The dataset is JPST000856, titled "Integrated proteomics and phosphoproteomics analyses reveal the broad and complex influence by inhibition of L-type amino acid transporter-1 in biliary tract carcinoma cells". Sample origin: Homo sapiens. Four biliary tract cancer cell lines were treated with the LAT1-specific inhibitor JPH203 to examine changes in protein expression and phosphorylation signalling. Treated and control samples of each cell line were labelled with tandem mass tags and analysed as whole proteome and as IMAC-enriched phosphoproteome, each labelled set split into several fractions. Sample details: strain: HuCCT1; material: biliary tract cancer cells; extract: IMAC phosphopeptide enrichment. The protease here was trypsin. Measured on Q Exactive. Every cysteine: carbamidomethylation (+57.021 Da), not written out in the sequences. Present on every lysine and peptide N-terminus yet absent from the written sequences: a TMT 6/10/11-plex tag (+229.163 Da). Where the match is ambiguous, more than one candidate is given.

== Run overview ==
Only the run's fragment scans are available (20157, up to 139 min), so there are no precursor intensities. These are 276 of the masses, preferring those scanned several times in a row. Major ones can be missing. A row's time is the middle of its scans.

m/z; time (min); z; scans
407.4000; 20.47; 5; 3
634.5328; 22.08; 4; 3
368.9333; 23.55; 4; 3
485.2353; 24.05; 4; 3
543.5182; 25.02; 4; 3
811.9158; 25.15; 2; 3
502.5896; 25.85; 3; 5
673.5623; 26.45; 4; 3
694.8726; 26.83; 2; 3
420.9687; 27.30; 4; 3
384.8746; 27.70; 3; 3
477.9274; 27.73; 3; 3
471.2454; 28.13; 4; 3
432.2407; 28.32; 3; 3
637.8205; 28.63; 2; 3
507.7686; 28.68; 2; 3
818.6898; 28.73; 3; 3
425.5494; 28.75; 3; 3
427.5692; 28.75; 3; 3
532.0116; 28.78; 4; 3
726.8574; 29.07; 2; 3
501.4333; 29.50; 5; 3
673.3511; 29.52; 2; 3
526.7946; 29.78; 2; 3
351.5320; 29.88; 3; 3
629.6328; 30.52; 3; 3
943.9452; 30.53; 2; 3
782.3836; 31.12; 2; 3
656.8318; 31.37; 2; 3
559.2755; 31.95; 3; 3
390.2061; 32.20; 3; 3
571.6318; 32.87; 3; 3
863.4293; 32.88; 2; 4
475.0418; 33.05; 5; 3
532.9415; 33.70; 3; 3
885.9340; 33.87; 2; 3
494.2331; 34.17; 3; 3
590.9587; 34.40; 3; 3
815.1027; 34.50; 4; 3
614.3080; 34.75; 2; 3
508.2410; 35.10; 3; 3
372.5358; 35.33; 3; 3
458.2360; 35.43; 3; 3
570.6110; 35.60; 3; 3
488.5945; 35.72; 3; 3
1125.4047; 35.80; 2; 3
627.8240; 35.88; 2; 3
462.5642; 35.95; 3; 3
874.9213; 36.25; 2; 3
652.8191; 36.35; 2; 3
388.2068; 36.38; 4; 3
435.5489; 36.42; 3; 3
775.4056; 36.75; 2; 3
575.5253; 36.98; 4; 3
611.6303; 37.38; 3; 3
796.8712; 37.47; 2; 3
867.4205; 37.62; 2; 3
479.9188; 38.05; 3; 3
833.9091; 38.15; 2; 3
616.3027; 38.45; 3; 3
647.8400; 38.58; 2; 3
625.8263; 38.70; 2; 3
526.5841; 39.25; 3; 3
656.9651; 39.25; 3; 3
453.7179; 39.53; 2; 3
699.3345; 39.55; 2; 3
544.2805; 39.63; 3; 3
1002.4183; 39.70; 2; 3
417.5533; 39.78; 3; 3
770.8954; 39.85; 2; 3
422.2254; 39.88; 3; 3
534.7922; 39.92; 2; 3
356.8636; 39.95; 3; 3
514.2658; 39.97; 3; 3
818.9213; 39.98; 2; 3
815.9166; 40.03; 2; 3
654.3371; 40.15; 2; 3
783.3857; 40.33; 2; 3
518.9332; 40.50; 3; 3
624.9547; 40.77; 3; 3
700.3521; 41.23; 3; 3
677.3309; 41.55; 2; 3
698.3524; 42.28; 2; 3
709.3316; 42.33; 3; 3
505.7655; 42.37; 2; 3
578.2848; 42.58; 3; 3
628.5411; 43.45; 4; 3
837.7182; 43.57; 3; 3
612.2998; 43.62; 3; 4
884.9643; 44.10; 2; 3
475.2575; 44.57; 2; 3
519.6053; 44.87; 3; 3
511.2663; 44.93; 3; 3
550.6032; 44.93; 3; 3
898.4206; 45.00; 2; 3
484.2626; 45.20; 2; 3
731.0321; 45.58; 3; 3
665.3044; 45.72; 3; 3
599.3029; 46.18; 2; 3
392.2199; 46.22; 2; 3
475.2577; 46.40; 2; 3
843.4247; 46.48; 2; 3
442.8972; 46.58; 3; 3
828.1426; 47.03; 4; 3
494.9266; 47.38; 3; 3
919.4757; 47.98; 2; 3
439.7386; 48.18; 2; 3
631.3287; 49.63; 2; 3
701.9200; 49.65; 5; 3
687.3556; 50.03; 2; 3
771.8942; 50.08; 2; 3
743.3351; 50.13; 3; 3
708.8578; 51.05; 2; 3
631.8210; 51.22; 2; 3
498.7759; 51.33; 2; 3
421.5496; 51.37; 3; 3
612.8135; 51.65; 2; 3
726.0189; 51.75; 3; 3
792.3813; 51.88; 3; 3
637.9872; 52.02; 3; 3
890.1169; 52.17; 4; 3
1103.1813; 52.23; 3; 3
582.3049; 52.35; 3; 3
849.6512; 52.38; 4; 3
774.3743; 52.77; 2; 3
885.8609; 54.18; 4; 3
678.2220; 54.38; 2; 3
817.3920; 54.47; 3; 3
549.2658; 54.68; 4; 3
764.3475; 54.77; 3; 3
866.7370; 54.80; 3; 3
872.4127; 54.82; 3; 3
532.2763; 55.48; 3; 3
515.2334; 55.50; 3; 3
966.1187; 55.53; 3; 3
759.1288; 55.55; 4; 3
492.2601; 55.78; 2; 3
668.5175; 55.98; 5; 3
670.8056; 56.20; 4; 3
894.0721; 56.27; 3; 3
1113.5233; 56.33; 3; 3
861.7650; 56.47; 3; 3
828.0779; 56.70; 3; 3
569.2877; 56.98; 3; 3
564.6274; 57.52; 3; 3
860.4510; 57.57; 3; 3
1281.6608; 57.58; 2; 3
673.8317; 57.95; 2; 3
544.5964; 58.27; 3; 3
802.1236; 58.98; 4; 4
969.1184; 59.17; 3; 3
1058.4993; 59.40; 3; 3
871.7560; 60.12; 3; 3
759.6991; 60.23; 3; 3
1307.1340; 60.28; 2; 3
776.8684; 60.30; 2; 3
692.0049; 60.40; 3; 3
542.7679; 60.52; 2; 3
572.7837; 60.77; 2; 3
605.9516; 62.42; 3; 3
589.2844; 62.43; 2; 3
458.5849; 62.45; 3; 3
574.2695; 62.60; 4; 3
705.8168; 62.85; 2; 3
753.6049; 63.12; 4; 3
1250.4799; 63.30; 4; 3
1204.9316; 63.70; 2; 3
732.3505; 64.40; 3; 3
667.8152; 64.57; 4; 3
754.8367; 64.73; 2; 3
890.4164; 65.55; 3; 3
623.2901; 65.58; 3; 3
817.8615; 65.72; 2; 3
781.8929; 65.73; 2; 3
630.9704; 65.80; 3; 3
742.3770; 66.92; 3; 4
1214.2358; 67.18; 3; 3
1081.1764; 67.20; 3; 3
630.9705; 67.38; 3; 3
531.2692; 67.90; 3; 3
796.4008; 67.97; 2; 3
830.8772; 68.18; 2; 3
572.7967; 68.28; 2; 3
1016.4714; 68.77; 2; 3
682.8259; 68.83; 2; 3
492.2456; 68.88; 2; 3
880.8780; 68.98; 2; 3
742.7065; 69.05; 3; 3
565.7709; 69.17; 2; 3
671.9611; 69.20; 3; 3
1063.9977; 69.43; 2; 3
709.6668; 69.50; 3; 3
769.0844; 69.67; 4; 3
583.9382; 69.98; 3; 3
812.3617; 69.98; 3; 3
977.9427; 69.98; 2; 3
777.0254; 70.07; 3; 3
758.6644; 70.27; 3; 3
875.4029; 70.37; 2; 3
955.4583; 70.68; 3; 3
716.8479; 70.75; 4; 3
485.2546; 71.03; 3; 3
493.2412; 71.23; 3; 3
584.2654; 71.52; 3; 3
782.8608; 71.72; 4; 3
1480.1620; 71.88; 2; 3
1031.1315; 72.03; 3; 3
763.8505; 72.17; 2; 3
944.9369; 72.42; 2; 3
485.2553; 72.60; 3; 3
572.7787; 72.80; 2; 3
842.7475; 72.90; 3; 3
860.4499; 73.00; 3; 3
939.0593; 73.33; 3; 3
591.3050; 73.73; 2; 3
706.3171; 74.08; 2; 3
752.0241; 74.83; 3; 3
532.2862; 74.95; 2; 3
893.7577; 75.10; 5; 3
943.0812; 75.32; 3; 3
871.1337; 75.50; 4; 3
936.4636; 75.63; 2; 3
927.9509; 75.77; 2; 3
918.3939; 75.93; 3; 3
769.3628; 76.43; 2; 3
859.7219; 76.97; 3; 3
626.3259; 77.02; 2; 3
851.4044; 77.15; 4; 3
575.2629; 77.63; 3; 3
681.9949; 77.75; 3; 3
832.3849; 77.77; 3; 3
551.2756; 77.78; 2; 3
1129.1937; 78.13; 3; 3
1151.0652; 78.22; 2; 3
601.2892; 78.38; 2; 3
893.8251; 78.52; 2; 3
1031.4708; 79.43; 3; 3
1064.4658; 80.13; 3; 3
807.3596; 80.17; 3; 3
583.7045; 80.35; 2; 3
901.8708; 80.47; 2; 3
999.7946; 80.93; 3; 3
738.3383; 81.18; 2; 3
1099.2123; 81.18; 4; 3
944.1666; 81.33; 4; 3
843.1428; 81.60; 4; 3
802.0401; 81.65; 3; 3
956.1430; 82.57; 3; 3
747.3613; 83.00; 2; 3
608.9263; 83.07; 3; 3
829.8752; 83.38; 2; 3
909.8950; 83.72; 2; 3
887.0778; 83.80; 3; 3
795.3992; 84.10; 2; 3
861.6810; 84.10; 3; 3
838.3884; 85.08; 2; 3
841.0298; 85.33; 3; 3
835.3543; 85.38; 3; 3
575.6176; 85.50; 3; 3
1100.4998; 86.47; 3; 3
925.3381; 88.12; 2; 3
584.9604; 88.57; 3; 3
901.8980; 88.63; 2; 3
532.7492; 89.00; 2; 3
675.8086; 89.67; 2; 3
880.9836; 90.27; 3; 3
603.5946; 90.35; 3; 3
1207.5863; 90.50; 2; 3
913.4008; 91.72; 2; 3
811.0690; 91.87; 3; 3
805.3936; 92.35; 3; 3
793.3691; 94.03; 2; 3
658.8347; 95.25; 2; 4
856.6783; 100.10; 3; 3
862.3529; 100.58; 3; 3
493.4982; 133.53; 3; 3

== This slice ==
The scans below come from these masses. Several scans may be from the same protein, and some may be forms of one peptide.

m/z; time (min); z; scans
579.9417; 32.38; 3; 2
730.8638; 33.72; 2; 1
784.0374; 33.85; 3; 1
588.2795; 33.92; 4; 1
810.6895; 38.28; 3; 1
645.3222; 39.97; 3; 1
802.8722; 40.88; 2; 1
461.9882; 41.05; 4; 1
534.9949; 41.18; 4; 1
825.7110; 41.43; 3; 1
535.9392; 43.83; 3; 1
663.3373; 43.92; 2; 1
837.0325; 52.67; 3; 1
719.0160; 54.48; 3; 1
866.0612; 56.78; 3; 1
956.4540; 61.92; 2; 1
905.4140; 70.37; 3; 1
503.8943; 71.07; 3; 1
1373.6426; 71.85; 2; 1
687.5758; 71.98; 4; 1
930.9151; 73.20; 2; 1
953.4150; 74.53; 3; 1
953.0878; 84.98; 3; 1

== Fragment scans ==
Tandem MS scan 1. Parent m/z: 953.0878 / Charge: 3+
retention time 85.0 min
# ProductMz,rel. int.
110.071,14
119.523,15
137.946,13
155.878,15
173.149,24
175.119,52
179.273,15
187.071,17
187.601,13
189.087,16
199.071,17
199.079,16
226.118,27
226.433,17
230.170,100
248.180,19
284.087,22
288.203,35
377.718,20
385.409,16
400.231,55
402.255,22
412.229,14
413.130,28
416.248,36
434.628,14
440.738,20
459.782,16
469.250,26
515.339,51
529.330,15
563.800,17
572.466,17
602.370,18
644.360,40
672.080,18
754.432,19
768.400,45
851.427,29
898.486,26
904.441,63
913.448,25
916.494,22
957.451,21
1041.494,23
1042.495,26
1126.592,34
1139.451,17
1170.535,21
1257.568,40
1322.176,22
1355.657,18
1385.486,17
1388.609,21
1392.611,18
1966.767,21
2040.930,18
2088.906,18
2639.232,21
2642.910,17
Peptide call: ATLSS(ph)TSGLDLM(ox)SESGEGEIS(ph)PQR (leaning, 70%) / ATLSSTS(ph)GLDLM(ox)SESGEGEIS(ph)PQR (doubtful, 15%) / ATLSST(ph)SGLDLM(ox)SESGEGEIS(ph)PQR (doubtful, 10%)
Annotated peaks, taking the likeliest candidate:
230.170 intact tag
400.231 y3
175.119 y1
515.339 b3
768.400 y7-H3PO4
1257.568 y12-H3PO4
1042.495 y10-H3PO4 M+1
469.250 y4-H3PO4
1041.494 y10-H3PO4
402.255 b2
916.494 b8-H3PO4
1170.535 y11-H3PO4
957.451 b7
1355.657 b11
2088.906 y19
602.370 b4

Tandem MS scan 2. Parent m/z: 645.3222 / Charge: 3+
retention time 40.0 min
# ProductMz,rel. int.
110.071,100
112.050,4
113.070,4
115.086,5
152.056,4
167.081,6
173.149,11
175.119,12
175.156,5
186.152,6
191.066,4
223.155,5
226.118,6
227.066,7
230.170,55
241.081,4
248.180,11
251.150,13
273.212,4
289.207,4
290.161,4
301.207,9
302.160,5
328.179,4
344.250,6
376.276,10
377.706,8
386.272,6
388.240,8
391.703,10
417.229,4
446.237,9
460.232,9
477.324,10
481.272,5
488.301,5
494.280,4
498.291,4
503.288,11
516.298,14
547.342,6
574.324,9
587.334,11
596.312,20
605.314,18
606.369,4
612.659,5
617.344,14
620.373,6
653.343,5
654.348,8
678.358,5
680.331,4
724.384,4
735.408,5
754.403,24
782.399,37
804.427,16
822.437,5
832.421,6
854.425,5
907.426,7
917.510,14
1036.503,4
Peptide call: ASQEHHLS(ph)EETK (confident, 99%)
Annotated peaks:
110.071 H immonium
230.170 intact tag
782.399 b5
754.403 a5
804.427 y5-H3PO4
516.298 b3
917.510 y6-H3PO4
251.150 int. HL
391.703 b5++
477.324 y2
376.276 y1
460.232 b6++
301.207 b1
388.240 b2
223.155 int. HL-CO
612.659 parent-H3PO4+++
488.301 a3
735.408 y4
273.212 a1
680.331 b10-H3PO4++
498.291 b3-H2O
606.369 y3

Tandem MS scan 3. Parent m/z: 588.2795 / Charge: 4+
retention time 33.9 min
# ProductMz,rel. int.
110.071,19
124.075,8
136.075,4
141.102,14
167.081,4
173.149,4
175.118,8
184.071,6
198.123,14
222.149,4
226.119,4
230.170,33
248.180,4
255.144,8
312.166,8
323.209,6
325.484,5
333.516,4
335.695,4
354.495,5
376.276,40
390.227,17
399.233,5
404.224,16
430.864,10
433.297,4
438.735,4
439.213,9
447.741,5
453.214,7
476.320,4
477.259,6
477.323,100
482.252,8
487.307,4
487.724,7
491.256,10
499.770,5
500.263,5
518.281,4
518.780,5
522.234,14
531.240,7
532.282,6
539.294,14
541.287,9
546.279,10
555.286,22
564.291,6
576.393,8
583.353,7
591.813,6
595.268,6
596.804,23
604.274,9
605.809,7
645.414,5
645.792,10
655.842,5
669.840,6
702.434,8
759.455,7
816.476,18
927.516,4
Peptide call: GRAS(ph)SHSSQTQGGGS(ph)VTK (tentative, 50%) / GRASS(ph)HSSQTQGGGS(ph)VTK (tentative, 50%)
Annotated peaks, taking the likeliest candidate:
477.323 y2
376.276 y1
230.170 intact tag
555.286 b9-H3PO4++
110.071 H immonium
816.476 y7-H3PO4
404.224 b6-H3PO4++
491.256 b8-H3PO4++
645.792 b10-H2O++
604.274 b9++
702.434 y5-H3PO4
576.393 y3
531.240 b8-H2O++
487.724 b7-H2O++
453.214 b6++
605.809 b10-H3PO4++
759.455 y6-H3PO4
583.353 b4-H3PO4
669.840 b11-H3PO4++
323.209 y4-H3PO4++
595.268 b9-H2O++
447.741 b7-H3PO4++
645.414 y4-H3PO4
335.695 b5-H3PO4++
222.149 b2++

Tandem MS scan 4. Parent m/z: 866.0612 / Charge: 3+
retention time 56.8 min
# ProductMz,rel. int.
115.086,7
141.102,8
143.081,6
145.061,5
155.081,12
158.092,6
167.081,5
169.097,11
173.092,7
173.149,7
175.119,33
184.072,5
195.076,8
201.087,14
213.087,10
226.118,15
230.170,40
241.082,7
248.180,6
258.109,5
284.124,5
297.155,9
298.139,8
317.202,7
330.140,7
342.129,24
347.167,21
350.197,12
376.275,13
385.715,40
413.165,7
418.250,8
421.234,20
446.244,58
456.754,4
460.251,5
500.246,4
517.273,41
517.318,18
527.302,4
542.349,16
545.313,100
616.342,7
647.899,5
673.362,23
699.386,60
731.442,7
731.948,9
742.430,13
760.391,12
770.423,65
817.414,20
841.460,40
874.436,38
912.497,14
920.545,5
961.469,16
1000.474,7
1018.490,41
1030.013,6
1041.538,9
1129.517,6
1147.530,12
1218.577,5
Peptide call: SPTPSAASSSASNSELEAGSEEDR picked at isotope +1 (tentative, 50%) / SPTPSAASSSASN(deam)SELEAGSEEDR (doubtful, 10%)
Annotated peaks, taking the likeliest candidate:
770.423 b6
699.386 b5
230.170 intact tag
841.460 b7
175.119 y1
742.430 a6
317.202 b1
158.092 y1-NH3

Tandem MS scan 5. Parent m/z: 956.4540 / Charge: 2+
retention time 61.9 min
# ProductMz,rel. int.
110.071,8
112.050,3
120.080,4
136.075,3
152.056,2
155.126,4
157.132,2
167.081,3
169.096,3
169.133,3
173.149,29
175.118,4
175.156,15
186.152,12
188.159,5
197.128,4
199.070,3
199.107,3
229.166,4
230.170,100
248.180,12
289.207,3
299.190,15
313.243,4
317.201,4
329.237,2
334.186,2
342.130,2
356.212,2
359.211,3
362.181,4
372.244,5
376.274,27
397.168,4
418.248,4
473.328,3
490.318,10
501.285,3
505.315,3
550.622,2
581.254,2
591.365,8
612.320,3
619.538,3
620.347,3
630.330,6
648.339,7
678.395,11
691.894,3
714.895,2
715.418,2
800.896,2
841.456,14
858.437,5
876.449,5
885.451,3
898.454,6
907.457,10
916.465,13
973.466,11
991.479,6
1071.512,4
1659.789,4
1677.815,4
Peptide call: STT(ph)ELDDYSTNK (tentative, 50%) / S(ph)TTELDDYSTNK (tentative, 40%)
Annotated peaks, taking the likeliest candidate:
230.170 intact tag
376.274 y1
841.456 y5
973.466 b7-H3PO4
678.395 y4
907.457 parent-H3PO4++
490.318 y2
591.365 y3
630.330 b4-H3PO4
858.437 b6-H3PO4
1071.512 y7
418.248 b2
317.201 b1
289.207 a1
136.075 Y immonium
501.285 b3-H3PO4
581.254 b3-H2O

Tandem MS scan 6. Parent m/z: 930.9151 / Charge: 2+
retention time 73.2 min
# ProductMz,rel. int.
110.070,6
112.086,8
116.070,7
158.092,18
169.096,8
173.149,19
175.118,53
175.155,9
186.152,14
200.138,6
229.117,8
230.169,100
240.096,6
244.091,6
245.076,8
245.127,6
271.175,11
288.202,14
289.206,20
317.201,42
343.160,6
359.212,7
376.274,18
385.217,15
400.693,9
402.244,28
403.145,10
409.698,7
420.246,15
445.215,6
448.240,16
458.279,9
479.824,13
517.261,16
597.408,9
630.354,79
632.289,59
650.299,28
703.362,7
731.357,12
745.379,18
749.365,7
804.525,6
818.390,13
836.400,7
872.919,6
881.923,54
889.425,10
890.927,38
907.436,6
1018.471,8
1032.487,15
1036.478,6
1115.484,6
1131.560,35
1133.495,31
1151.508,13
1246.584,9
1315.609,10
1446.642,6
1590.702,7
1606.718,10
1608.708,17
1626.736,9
Peptide call: SMSDVS(ph)AEDVQ(deam)NLR (fairly confident, 90%)
Annotated peaks:
230.169 intact tag
630.354 y5
632.289 b4-H2O
881.923 parent-H3PO4++
175.118 y1
317.201 b1
1133.495 b9-H3PO4
402.244 y3
650.299 b4
289.206 a1
745.379 y6
158.092 y1-NH3
448.240 b2
517.261 b3-H2O
385.217 y3-NH3
420.246 a2
288.202 y2
818.390 b6-H3PO4
731.357 b5-H2O
271.175 y2-NH3
1315.609 y12-H3PO4
889.425 b7-H3PO4
1018.471 b8-H3PO4
245.076 int. ED
229.117 int. VQ(deam)
112.086 R-NH3 immonium
749.365 b5
244.091 int. Q(deam)N
343.160 int. VQ(deam)N
1446.642 y13-H3PO4

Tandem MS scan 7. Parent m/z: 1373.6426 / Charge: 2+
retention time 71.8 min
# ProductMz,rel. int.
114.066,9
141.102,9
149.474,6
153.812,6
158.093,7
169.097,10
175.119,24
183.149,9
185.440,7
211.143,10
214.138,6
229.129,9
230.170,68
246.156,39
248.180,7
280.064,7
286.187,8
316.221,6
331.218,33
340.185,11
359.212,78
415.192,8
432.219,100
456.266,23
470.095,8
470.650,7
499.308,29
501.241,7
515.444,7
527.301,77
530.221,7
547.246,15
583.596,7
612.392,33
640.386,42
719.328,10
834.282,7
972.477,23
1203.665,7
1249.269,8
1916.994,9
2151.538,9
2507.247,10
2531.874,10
Peptide call: EPALPLEPDS(ph)GGNTSPGVTAN(deam)GEAR (fairly confident, 90%)
Annotated peaks:
432.219 y4
359.212 b1
527.301 b3
230.170 intact tag
640.386 b4
246.156 y2
331.218 a1
612.392 a4
499.308 a3
175.119 y1
456.266 b2
972.477 y10
547.246 y5
340.185 int. PLE
169.097 int. PA
719.328 y7
211.143 int. LP
183.149 int. LP-CO
229.129 y2-NH3
141.102 int. PA-CO
415.192 y4-NH3
158.093 y1-NH3
530.221 y5-NH3

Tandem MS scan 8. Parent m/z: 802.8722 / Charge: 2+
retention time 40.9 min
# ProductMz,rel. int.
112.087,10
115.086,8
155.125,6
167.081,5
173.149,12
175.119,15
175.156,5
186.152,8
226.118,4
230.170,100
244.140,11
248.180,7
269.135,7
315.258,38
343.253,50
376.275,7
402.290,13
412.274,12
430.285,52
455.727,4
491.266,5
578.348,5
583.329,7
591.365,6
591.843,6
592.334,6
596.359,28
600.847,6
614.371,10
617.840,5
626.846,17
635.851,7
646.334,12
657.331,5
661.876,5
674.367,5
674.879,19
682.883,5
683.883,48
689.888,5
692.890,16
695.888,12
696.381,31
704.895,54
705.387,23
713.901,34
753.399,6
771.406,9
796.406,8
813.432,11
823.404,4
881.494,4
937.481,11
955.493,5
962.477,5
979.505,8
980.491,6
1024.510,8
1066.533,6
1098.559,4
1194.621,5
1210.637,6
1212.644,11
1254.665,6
Peptide call: LSPS(ph)PTSQRS(ph)R (tentative, 60%) / LSPSPTS(ph)QRS(ph)R (doubtful, 20%) / LSPSPT(ph)SQRS(ph)R (doubtful, 15%)
Annotated peaks, taking the likeliest candidate:
230.170 intact tag
430.285 b2
343.253 b1
315.258 a1
596.359 b4-H3PO4
175.119 y1
402.290 a2
412.274 b2-H2O
813.432 y7-H3PO4
244.140 y2-H3PO4
112.087 R-NH3 immonium
583.329 b9-H3PO4++
881.494 b7-H3PO4

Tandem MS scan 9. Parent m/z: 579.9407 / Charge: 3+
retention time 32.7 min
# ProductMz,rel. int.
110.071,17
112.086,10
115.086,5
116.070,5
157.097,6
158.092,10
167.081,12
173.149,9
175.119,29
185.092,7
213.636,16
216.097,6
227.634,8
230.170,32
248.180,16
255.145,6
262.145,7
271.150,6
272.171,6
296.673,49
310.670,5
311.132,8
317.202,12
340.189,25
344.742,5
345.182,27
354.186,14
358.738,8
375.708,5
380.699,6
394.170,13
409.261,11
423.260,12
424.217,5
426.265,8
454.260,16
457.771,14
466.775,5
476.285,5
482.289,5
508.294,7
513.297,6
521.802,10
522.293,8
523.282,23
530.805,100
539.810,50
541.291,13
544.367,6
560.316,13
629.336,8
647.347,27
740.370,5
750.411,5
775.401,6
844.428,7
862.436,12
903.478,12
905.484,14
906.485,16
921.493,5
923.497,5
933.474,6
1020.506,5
Peptide call: SHS(ph)PSASQSGSQLR (fairly confident, 95%)
Annotated peaks:
230.170 intact tag
175.119 y1
647.347 y6
523.282 b3-H3PO4
110.071 H immonium
454.260 b2
354.186 b5-H3PO4++
560.316 y5
394.170 b5-H2O++
862.436 y8
317.202 b1
158.092 y1-NH3
112.086 R-NH3 immonium
311.132 b3++
227.634 b2++
629.336 y6-H2O
426.265 a2
844.428 y8-H2O
262.145 b3-H3PO4++
775.401 y7
933.474 y9
1020.506 y10
310.670 b4-H3PO4++

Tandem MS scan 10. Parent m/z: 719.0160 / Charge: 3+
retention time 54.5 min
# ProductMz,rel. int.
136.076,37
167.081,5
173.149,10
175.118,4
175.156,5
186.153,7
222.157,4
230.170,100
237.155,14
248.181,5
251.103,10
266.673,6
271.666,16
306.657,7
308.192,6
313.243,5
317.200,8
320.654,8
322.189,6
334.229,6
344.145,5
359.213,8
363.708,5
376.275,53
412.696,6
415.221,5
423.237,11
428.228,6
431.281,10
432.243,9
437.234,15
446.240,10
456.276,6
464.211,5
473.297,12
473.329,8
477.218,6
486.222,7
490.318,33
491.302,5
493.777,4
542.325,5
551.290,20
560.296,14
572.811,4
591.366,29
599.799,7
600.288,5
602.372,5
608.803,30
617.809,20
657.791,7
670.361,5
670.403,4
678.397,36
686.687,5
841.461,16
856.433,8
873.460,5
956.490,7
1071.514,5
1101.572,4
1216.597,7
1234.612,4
Peptide call: SRS(ph)TTELDDYSTNK (confident, 98%)
Annotated peaks:
230.170 intact tag
376.275 y1
136.076 Y immonium
678.397 y4
490.318 y2
608.803 b9-H3PO4++
591.366 y3
551.290 b8-H3PO4++
841.461 y5
271.666 b3-H3PO4++
437.234 b6-H3PO4++
237.155 b2++
251.103 int. YS
320.654 b3++
317.200 b1
1216.597 b9-H3PO4
956.490 y6
486.222 b6++
657.791 b9++
412.696 b5-H2O++
456.276 b2-NH3
477.218 b6-H2O++
322.189 b4-H3PO4++
873.460 b6-H3PO4
542.325 b3-H3PO4
344.145 int. LDD
1071.514 y7
1101.572 b8-H3PO4
493.777 b7-H3PO4++

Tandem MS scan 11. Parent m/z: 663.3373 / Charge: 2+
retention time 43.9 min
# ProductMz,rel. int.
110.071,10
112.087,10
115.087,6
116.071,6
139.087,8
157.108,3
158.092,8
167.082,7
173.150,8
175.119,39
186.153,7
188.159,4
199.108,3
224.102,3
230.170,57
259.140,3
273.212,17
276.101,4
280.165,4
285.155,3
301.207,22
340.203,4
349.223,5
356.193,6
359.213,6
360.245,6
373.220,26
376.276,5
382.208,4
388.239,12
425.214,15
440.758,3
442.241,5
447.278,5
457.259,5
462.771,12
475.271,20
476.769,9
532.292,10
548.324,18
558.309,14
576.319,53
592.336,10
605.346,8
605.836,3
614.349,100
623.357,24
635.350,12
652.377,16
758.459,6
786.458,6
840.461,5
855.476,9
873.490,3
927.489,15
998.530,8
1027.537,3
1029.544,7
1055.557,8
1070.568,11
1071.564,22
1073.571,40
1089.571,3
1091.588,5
Peptide call: ASSTPLS(ph)PTR (confident, 99%)
Annotated peaks:
614.349 parent-H3PO4++
230.170 intact tag
576.319 b4
175.119 y1
373.220 y3
301.207 b1
475.271 b3
548.324 a4
273.212 a1
652.377 y6-H3PO4
927.489 y9-H3PO4
558.309 b4-H2O
388.239 b2
112.087 R-NH3 immonium
855.476 b7-H3PO4
158.092 y1-NH3
786.458 b6
356.193 y3-NH3
758.459 a6
360.245 a2
447.278 a3
840.461 y8-H3PO4
442.241 y4-H3PO4
457.259 b3-H2O
157.108 y1-H2O
199.108 int. TP
259.140 y2-NH3

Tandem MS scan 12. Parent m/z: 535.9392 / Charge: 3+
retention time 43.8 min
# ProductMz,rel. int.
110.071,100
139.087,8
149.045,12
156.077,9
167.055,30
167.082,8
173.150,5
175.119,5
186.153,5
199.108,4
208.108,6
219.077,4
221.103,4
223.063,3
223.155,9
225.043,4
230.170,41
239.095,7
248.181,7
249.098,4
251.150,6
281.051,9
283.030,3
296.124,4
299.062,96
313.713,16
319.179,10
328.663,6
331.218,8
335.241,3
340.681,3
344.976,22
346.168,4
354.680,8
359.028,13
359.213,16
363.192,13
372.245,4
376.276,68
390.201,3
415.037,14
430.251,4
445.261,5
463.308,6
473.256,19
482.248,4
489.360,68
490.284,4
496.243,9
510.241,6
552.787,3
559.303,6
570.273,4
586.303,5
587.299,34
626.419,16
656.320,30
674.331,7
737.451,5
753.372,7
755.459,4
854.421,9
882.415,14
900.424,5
Peptide call: ENNS(ph)PEHLK (confident, 99%)
Annotated peaks:
110.071 H immonium
489.360 y2
376.276 y1
230.170 intact tag
587.299 b3
656.320 b4-H3PO4
473.256 b2
313.713 y3++
359.213 b1
626.419 y3
882.415 b6-H3PO4
223.155 int. HL-CO
331.218 a1
753.372 b5-H3PO4
251.150 int. HL
559.303 a3
510.241 b7-H3PO4++
737.451 y4-H2O
445.261 a2
755.459 y4
570.273 b3-NH3

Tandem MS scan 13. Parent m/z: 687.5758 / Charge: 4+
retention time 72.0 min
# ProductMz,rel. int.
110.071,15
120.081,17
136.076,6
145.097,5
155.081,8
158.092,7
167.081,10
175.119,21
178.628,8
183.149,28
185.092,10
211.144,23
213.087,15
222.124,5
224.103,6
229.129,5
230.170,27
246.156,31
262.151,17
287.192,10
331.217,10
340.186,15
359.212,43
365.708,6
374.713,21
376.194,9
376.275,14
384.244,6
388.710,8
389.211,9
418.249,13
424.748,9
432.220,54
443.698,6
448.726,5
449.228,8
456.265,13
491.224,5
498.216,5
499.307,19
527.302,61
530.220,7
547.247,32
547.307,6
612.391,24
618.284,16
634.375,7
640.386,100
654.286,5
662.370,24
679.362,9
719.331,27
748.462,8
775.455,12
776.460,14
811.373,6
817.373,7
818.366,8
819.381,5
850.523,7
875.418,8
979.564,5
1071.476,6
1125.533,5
Peptide call: EPALPLEPDSGGNT(ph)SPGVTAN(deam)GEAR picked at isotope +1 (fairly confident, 90%)
Annotated peaks:
640.386 b4
527.302 b3
432.220 y4
359.212 b1
547.247 y5
246.156 y2
183.149 int. LP-CO
719.331 y7
230.170 intact tag
612.391 a4
211.144 int. LP
175.119 y1
499.307 a3
618.284 y6
213.087 int. PD
340.186 int. PLE
456.265 b2
331.217 a1
167.081 int. SP-H2O
185.092 int. SP
875.418 y9
155.081 int. PG
158.092 y1-NH3
850.523 b6
530.220 y5-NH3
229.129 y2-NH3
979.564 b7

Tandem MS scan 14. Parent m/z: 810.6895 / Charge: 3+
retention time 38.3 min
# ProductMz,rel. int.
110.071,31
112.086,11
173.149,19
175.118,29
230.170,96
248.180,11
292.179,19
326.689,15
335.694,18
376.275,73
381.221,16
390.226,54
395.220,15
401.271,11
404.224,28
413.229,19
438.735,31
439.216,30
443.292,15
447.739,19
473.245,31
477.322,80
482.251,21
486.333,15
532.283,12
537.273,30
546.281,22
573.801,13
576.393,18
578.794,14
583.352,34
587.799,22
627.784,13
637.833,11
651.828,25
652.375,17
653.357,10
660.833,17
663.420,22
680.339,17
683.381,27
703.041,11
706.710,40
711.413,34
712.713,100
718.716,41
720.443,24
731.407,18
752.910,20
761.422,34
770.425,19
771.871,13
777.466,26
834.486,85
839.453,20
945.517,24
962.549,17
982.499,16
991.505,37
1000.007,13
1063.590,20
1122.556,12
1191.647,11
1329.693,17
Peptide call: GRAS(ph)SHS(ph)S(ph)QTQGGGSVTK (leaning, 80%) / GRAS(ph)SHSS(ph)QT(ph)QGGGSVTK (doubtful, 5%) / GRASS(ph)HS(ph)S(ph)QTQGGGSVTK (doubtful, 5%)
Annotated peaks, taking the likeliest candidate:
230.170 intact tag
834.486 y7
477.322 y2
376.275 y1
583.352 b4-H3PO4
110.071 H immonium
404.224 b6-H3PO4++
777.466 y6
945.517 y8-NH3
720.443 y5
663.420 y4
1063.590 y9
292.179 b4-H3PO4++
576.393 y3
335.694 b5-H3PO4++
962.549 y8
443.292 b2
486.333 a3
112.086 R-NH3 immonium
1191.647 y10

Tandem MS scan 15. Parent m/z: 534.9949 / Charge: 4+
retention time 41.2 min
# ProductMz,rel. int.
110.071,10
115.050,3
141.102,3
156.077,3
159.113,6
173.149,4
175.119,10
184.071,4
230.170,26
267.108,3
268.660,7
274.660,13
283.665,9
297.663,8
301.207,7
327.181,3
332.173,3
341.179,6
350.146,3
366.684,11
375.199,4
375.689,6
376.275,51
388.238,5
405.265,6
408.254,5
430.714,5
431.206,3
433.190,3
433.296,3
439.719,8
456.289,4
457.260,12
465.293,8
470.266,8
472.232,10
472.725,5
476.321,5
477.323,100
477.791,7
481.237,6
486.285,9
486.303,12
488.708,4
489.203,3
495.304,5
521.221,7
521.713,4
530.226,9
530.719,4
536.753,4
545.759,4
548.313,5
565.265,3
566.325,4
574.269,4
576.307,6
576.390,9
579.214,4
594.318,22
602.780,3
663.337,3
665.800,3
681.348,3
Peptide call: ASS(ph)HSS(ph)QTQGGGSVTK (leaning, 65%) / ASS(ph)HSSQT(ph)QGGGSVTK (doubtful, 10%) / ASS(ph)HSSQTQGGGS(ph)VTK (doubtful, 5%)
Annotated peaks, taking the likeliest candidate:
477.323 y2
376.275 y1
230.170 intact tag
594.318 b4-H3PO4
457.260 b3-H3PO4
110.071 H immonium
576.390 y3
297.663 b4-H3PO4++
301.207 b1
341.179 b5-H3PO4++
388.238 b2
488.708 b7-H3PO4++
579.214 b8-H2O++
681.348 b5-H3PO4
115.050 int. GG

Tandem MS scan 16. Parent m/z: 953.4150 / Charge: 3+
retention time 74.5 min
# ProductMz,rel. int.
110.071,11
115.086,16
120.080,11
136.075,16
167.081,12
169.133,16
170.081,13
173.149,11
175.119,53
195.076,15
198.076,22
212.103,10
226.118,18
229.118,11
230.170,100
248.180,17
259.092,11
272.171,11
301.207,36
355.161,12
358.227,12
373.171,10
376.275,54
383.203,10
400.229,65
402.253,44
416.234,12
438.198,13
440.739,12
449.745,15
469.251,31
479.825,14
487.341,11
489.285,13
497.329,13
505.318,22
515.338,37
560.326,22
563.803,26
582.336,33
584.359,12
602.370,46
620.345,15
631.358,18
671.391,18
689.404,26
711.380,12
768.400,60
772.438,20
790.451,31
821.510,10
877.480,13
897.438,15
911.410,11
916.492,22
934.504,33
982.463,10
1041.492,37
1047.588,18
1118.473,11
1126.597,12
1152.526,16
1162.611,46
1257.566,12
Peptide call: ATLSSTSGLDLM(ox)S(ph)ESGEGEIS(ph)PQR picked at isotope +1 (fairly confident, 95%)
Annotated peaks:
230.170 intact tag
400.229 y3
768.400 y7-H3PO4
175.119 y1
1162.611 b10
602.370 b4
402.253 b2
1041.492 y10-H3PO4
515.338 b3
301.207 b1
934.504 b8
582.336 y5-H3PO4
469.251 y4-H3PO4
790.451 b6
689.404 b5
916.492 b8-H2O
772.438 b6-H2O
671.391 b5-H2O
226.118 int. PQ
1047.588 b9
897.438 y8-H3PO4
497.329 b3-H2O
877.480 b7
584.359 b4-H2O
711.380 y6-H3PO4
229.118 int. LD
487.341 a3
383.203 y3-NH3
373.171 int. SGLD

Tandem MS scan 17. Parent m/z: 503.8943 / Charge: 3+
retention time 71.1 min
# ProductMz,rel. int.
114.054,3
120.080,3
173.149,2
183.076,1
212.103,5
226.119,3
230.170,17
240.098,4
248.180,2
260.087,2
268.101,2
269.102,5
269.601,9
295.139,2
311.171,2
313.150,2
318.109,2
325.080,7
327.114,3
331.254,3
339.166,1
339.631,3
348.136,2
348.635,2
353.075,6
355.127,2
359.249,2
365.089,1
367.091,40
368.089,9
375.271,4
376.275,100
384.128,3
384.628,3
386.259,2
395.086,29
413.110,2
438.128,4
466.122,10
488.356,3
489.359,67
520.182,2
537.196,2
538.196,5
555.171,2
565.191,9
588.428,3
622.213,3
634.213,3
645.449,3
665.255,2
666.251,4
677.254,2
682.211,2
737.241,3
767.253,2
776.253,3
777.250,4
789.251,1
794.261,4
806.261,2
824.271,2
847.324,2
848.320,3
Peptide call: not identified

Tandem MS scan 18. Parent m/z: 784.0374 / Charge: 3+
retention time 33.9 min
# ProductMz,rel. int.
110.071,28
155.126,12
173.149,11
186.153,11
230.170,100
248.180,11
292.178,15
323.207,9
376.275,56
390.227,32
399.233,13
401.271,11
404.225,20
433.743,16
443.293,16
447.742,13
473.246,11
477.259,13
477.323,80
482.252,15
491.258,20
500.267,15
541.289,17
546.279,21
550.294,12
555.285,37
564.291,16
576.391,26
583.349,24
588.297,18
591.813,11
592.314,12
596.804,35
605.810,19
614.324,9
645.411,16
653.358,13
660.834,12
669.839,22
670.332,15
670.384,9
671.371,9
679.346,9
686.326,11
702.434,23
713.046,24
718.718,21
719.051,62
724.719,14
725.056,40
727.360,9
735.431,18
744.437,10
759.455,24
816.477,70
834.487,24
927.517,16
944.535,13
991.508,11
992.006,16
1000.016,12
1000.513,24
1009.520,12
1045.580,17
Peptide call: GRAS(ph)SHSSQTQGGGS(ph)VTK (fairly confident, 85%) / GRASS(ph)HSSQTQGGGS(ph)VTK (doubtful, 5%)
Annotated peaks, taking the likeliest candidate:
230.170 intact tag
477.323 y2
816.477 y7-H3PO4
376.275 y1
555.285 b9-H3PO4++
110.071 H immonium
576.391 y3
583.349 b4-H3PO4
759.455 y6-H3PO4
702.434 y5-H3PO4
669.839 b11-H3PO4++
491.258 b8-H3PO4++
404.225 b6-H3PO4++
605.810 b10-H3PO4++
1045.580 y9-H3PO4
443.293 b2
645.411 y4-H3PO4
292.178 b4-H3PO4++
944.535 y8-H3PO4
447.742 b7-H3PO4++
323.207 y4-H3PO4++
670.384 b5-H3PO4

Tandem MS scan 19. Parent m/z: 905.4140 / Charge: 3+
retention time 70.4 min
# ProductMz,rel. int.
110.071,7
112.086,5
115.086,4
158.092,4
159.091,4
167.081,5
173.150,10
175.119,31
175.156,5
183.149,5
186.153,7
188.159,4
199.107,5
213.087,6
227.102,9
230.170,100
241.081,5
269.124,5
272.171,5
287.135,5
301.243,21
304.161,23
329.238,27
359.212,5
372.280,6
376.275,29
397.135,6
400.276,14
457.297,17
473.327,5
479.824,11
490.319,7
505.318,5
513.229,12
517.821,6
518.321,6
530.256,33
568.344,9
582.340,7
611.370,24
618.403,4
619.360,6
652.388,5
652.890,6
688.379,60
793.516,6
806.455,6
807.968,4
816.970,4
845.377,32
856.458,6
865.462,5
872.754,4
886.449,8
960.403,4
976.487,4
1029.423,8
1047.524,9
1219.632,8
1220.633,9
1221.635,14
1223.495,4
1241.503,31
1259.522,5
Peptide call: VAGPGPIGREPDPDS(ph)DWEPEER (confident, 99%)
Annotated peaks:
230.170 intact tag
688.379 b12++
530.256 y4
845.377 y6
1241.503 y10-H3PO4
175.119 y1
329.238 b1
611.370 b5
304.161 y2
301.243 a1
457.297 b3
400.276 b2
513.229 y4-NH3
227.102 int. EP
1029.423 y8-H3PO4
886.449 b16-H3PO4++
582.340 b10++
213.087 int. PD
372.280 a2
518.321 b9++ M+1
517.821 b9++
199.107 int. EP-CO
287.135 y2-NH3
112.086 R-NH3 immonium
960.403 y7
158.092 y1-NH3
159.091 W immonium
872.754 parent-H3PO4+++

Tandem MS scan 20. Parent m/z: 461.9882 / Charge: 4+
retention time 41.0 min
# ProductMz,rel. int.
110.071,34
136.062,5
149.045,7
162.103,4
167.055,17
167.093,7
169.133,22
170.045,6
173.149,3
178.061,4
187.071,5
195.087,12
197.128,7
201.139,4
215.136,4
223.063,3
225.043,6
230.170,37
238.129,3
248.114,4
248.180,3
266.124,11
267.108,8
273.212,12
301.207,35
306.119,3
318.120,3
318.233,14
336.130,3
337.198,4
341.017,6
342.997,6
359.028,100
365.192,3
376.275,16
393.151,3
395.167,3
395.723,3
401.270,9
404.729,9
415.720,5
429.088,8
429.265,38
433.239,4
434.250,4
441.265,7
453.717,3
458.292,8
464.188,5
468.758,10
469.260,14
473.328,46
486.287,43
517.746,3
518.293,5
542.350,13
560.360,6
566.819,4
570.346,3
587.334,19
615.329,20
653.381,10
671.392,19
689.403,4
Peptide call: AQGEPVAGHES(ph)PK (confident, 99%)
Annotated peaks:
473.328 y2
486.287 b3
429.265 b2
230.170 intact tag
301.207 b1
110.071 H immonium
169.133 int. PV-CO
615.329 b4
671.392 y4-H3PO4
587.334 a4
376.275 y1
469.260 b3-NH3
542.350 y3-H3PO4
273.212 a1
195.087 int. GH
266.124 int. AGH
468.758 y7-H3PO4++
401.270 a2
404.729 y5-H3PO4++
458.292 a3
267.108 int. HE
197.128 int. PV
167.093 int. GH-CO
187.071 int. GE
518.293 y8-H3PO4++
433.239 y6-H3PO4++
566.819 y9-H3PO4++
395.167 int. AGHE
453.717 y5++
517.746 y7++
365.192 int. VAGH

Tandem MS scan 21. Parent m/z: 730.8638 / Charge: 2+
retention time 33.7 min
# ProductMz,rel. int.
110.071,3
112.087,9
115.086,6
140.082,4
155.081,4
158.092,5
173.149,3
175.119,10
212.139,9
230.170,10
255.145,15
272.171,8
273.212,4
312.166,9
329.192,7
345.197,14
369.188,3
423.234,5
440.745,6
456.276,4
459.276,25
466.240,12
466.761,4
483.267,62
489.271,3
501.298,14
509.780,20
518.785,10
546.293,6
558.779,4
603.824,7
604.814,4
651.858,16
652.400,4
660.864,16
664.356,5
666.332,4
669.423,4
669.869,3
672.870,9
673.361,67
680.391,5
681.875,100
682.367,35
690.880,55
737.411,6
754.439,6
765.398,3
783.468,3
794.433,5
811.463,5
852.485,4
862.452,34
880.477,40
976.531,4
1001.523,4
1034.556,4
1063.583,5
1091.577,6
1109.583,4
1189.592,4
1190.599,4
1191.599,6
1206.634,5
Peptide call: DRPVGGS(ph)PGGPR (confident, 99%)
Annotated peaks:
681.875 parent-H3PO4++
483.267 y5
880.477 b7-H3PO4
862.452 y10-H3PO4
509.780 y11-H3PO4++
255.145 y2-NH3
345.197 b1
501.298 b2
466.240 y5-NH3
230.170 intact tag
175.119 y1
112.087 R-NH3 immonium
312.166 y3-NH3
272.171 y2
329.192 y3
737.411 b5-NH3
1091.577 b10-H3PO4
546.293 b10-H3PO4++
440.745 b7-H3PO4++
754.439 b5
680.391 b4-NH3
811.463 b6
794.433 b6-NH3
158.092 y1-NH3
1034.556 b9-H3PO4
155.081 int. PG
666.332 y8-H3PO4
369.188 y4-NH3
765.398 y9-H3PO4
783.468 a6
489.271 b8-H3PO4++

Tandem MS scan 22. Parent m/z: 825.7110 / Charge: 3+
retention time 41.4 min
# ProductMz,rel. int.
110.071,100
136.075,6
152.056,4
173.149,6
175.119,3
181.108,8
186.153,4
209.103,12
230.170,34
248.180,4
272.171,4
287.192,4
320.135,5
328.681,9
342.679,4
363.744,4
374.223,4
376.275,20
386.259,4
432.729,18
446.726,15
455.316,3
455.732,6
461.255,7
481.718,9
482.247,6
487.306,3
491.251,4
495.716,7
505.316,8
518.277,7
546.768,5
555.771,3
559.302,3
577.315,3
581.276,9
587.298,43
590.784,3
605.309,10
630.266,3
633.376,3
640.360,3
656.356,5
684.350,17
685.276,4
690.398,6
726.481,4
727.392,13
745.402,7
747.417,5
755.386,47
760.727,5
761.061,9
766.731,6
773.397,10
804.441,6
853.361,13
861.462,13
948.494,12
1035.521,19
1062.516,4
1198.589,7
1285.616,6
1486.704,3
Peptide call: GSSGSPAHAES(ph)YSSGGGGQQ(deam)K (fairly confident, 85%)
Annotated peaks:
110.071 H immonium
755.386 b7-H2O
587.298 b5-H2O
230.170 intact tag
376.275 y1
1035.521 y9
684.350 b6-H2O
446.726 b8-H2O++
861.462 y7
948.494 y8
209.103 int. AH
773.397 b7
605.309 b5
505.316 y2
181.108 int. AH-CO
461.255 b3
518.277 b4
745.402 a7
1198.589 y10
804.441 y6
482.247 b9-H2O++
136.075 Y immonium
455.732 b8++
690.398 y4
747.417 y5
546.768 b10-H2O++
374.223 b2
491.251 b9++
287.192 b1
577.315 a5
630.266 b11-H2O++
487.306 y2-H2O
633.376 y3
555.771 b10++

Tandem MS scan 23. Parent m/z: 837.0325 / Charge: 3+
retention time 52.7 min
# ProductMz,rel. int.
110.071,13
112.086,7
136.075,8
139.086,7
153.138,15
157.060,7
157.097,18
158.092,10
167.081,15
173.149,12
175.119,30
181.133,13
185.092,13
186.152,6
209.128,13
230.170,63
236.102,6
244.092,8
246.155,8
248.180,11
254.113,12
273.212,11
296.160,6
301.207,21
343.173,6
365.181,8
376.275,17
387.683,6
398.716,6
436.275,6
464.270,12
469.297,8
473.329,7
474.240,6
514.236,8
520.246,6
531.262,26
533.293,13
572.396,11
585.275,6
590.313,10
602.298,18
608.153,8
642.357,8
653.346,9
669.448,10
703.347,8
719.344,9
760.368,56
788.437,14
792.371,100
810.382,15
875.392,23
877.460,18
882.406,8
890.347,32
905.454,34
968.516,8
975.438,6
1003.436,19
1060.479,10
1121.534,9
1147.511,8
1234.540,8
Peptide call: AYSGS(ph)DLPSSSSGGAN(deam)GTAGGGGGAR picked at isotope +1 (fairly confident, 90%)
Annotated peaks:
792.371 b6-H3PO4
230.170 intact tag
760.368 y10
905.454 b7-H3PO4
890.347 b6
175.119 y1
531.262 y7
875.392 y11
301.207 b1
1003.436 b7
157.097 int. PS-CO
602.298 y8
167.081 int. PS-H2O
533.293 b3-H2O
185.092 int. PS
464.270 b2
273.212 a1
1060.479 y14
158.092 y1-NH3
590.313 b4-H2O
1234.540 y16
703.347 y9
1147.511 y15
136.075 Y immonium
246.155 y2
244.092 int. GAN(deam)
514.236 y7-NH3
112.086 R-NH3 immonium
343.173 y4-NH3
436.275 a2
474.240 y6
975.438 a7
585.275 y8-NH3

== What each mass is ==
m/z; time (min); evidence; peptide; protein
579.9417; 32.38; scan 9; SHS(ph)PSASQSGSQLR; LMO7
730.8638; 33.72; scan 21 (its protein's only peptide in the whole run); DRPVGGS(ph)PGGPR; ZNRF2 (rests on one peptide)
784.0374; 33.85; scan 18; GRAS(ph)SHSSQTQGGGS(ph)VTK (site uncertain); LMNA
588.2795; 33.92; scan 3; GRAS(ph)SHSSQTQGGGS(ph)VTK (site uncertain); LMNA
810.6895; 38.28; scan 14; GRAS(ph)SHS(ph)S(ph)QTQGGGSVTK (site uncertain); LMNA
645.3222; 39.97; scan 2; ASQEHHLS(ph)EETK; BRCA1
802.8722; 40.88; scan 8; LSPS(ph)PTSQRS(ph)R (site uncertain); LMNA
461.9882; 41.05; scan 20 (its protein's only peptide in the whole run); AQGEPVAGHES(ph)PK; SEC31A (rests on one peptide)
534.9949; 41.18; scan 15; ASS(ph)HSS(ph)QTQGGGSVTK (uncertain); LMNA, if the peptide is right
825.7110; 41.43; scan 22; GSSGSPAHAES(ph)YSSGGGGQQ(deam)K; FOSL2
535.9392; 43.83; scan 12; ENNS(ph)PEHLK; BRCA1
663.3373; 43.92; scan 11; ASSTPLS(ph)PTR; LMNA
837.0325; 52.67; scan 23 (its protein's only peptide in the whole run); AYSGS(ph)DLPSSSSGGAN(deam)GTAGGGGGAR picked at isotope +1; ZNRF2 (rests on one peptide)
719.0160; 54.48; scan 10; SRS(ph)TTELDDYSTNK; LMO7
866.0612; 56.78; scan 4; SPTPSAASSSASNSELEAGSEEDR picked at isotope +1 (only a guess); SSH1, if the peptide is right
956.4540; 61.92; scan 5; STT(ph)ELDDYSTNK (site uncertain); LMO7
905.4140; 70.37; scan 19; VAGPGPIGREPDPDS(ph)DWEPEER; NGRN
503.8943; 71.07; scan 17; unassigned; -
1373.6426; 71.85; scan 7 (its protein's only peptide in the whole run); EPALPLEPDS(ph)GGNTSPGVTAN(deam)GEAR; ARHGEF2 (rests on one peptide)
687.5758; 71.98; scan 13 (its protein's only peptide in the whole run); EPALPLEPDSGGNT(ph)SPGVTAN(deam)GEAR picked at isotope +1; ARHGEF2 (rests on one peptide)
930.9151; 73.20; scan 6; SMSDVS(ph)AEDVQ(deam)NLR; LMO7
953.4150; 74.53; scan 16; ATLSSTSGLDLM(ox)S(ph)ESGEGEIS(ph)PQR picked at isotope +1; LMO7
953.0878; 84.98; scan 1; ATLSS(ph)TSGLDLM(ox)SESGEGEIS(ph)PQR (site uncertain); LMO7

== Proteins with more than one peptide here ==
- Scans 1, 5, 6, 9, 10 and 16: 5 peptides of LIM domain only protein 7 (LMO7, Q8WWI1). These scans cover residues 704-717, 1006-1029, 1421-1434 and 1591-1604 of its 1683 residues.
- Scans 2 and 12: 2 peptides of Breast cancer type 1 susceptibility protein (BRCA1, P38398). These scans cover residues 111-119 and 1279-1290 of its 1863 residues.
- Scans 3, 8, 11, 14 and 18: 3 peptides of Prelamin-A/C (LMNA, P02545). These scans cover residues 16-25 and 389-417 of its 664 residues. Scan 15 may belong here too.
- Scans 21 and 23: 2 peptides of E3 ubiquitin-protein ligase ZNRF2 (ZNRF2, Q8NHG8). These scans cover residues 17-42 and 129-140 of its 242 residues.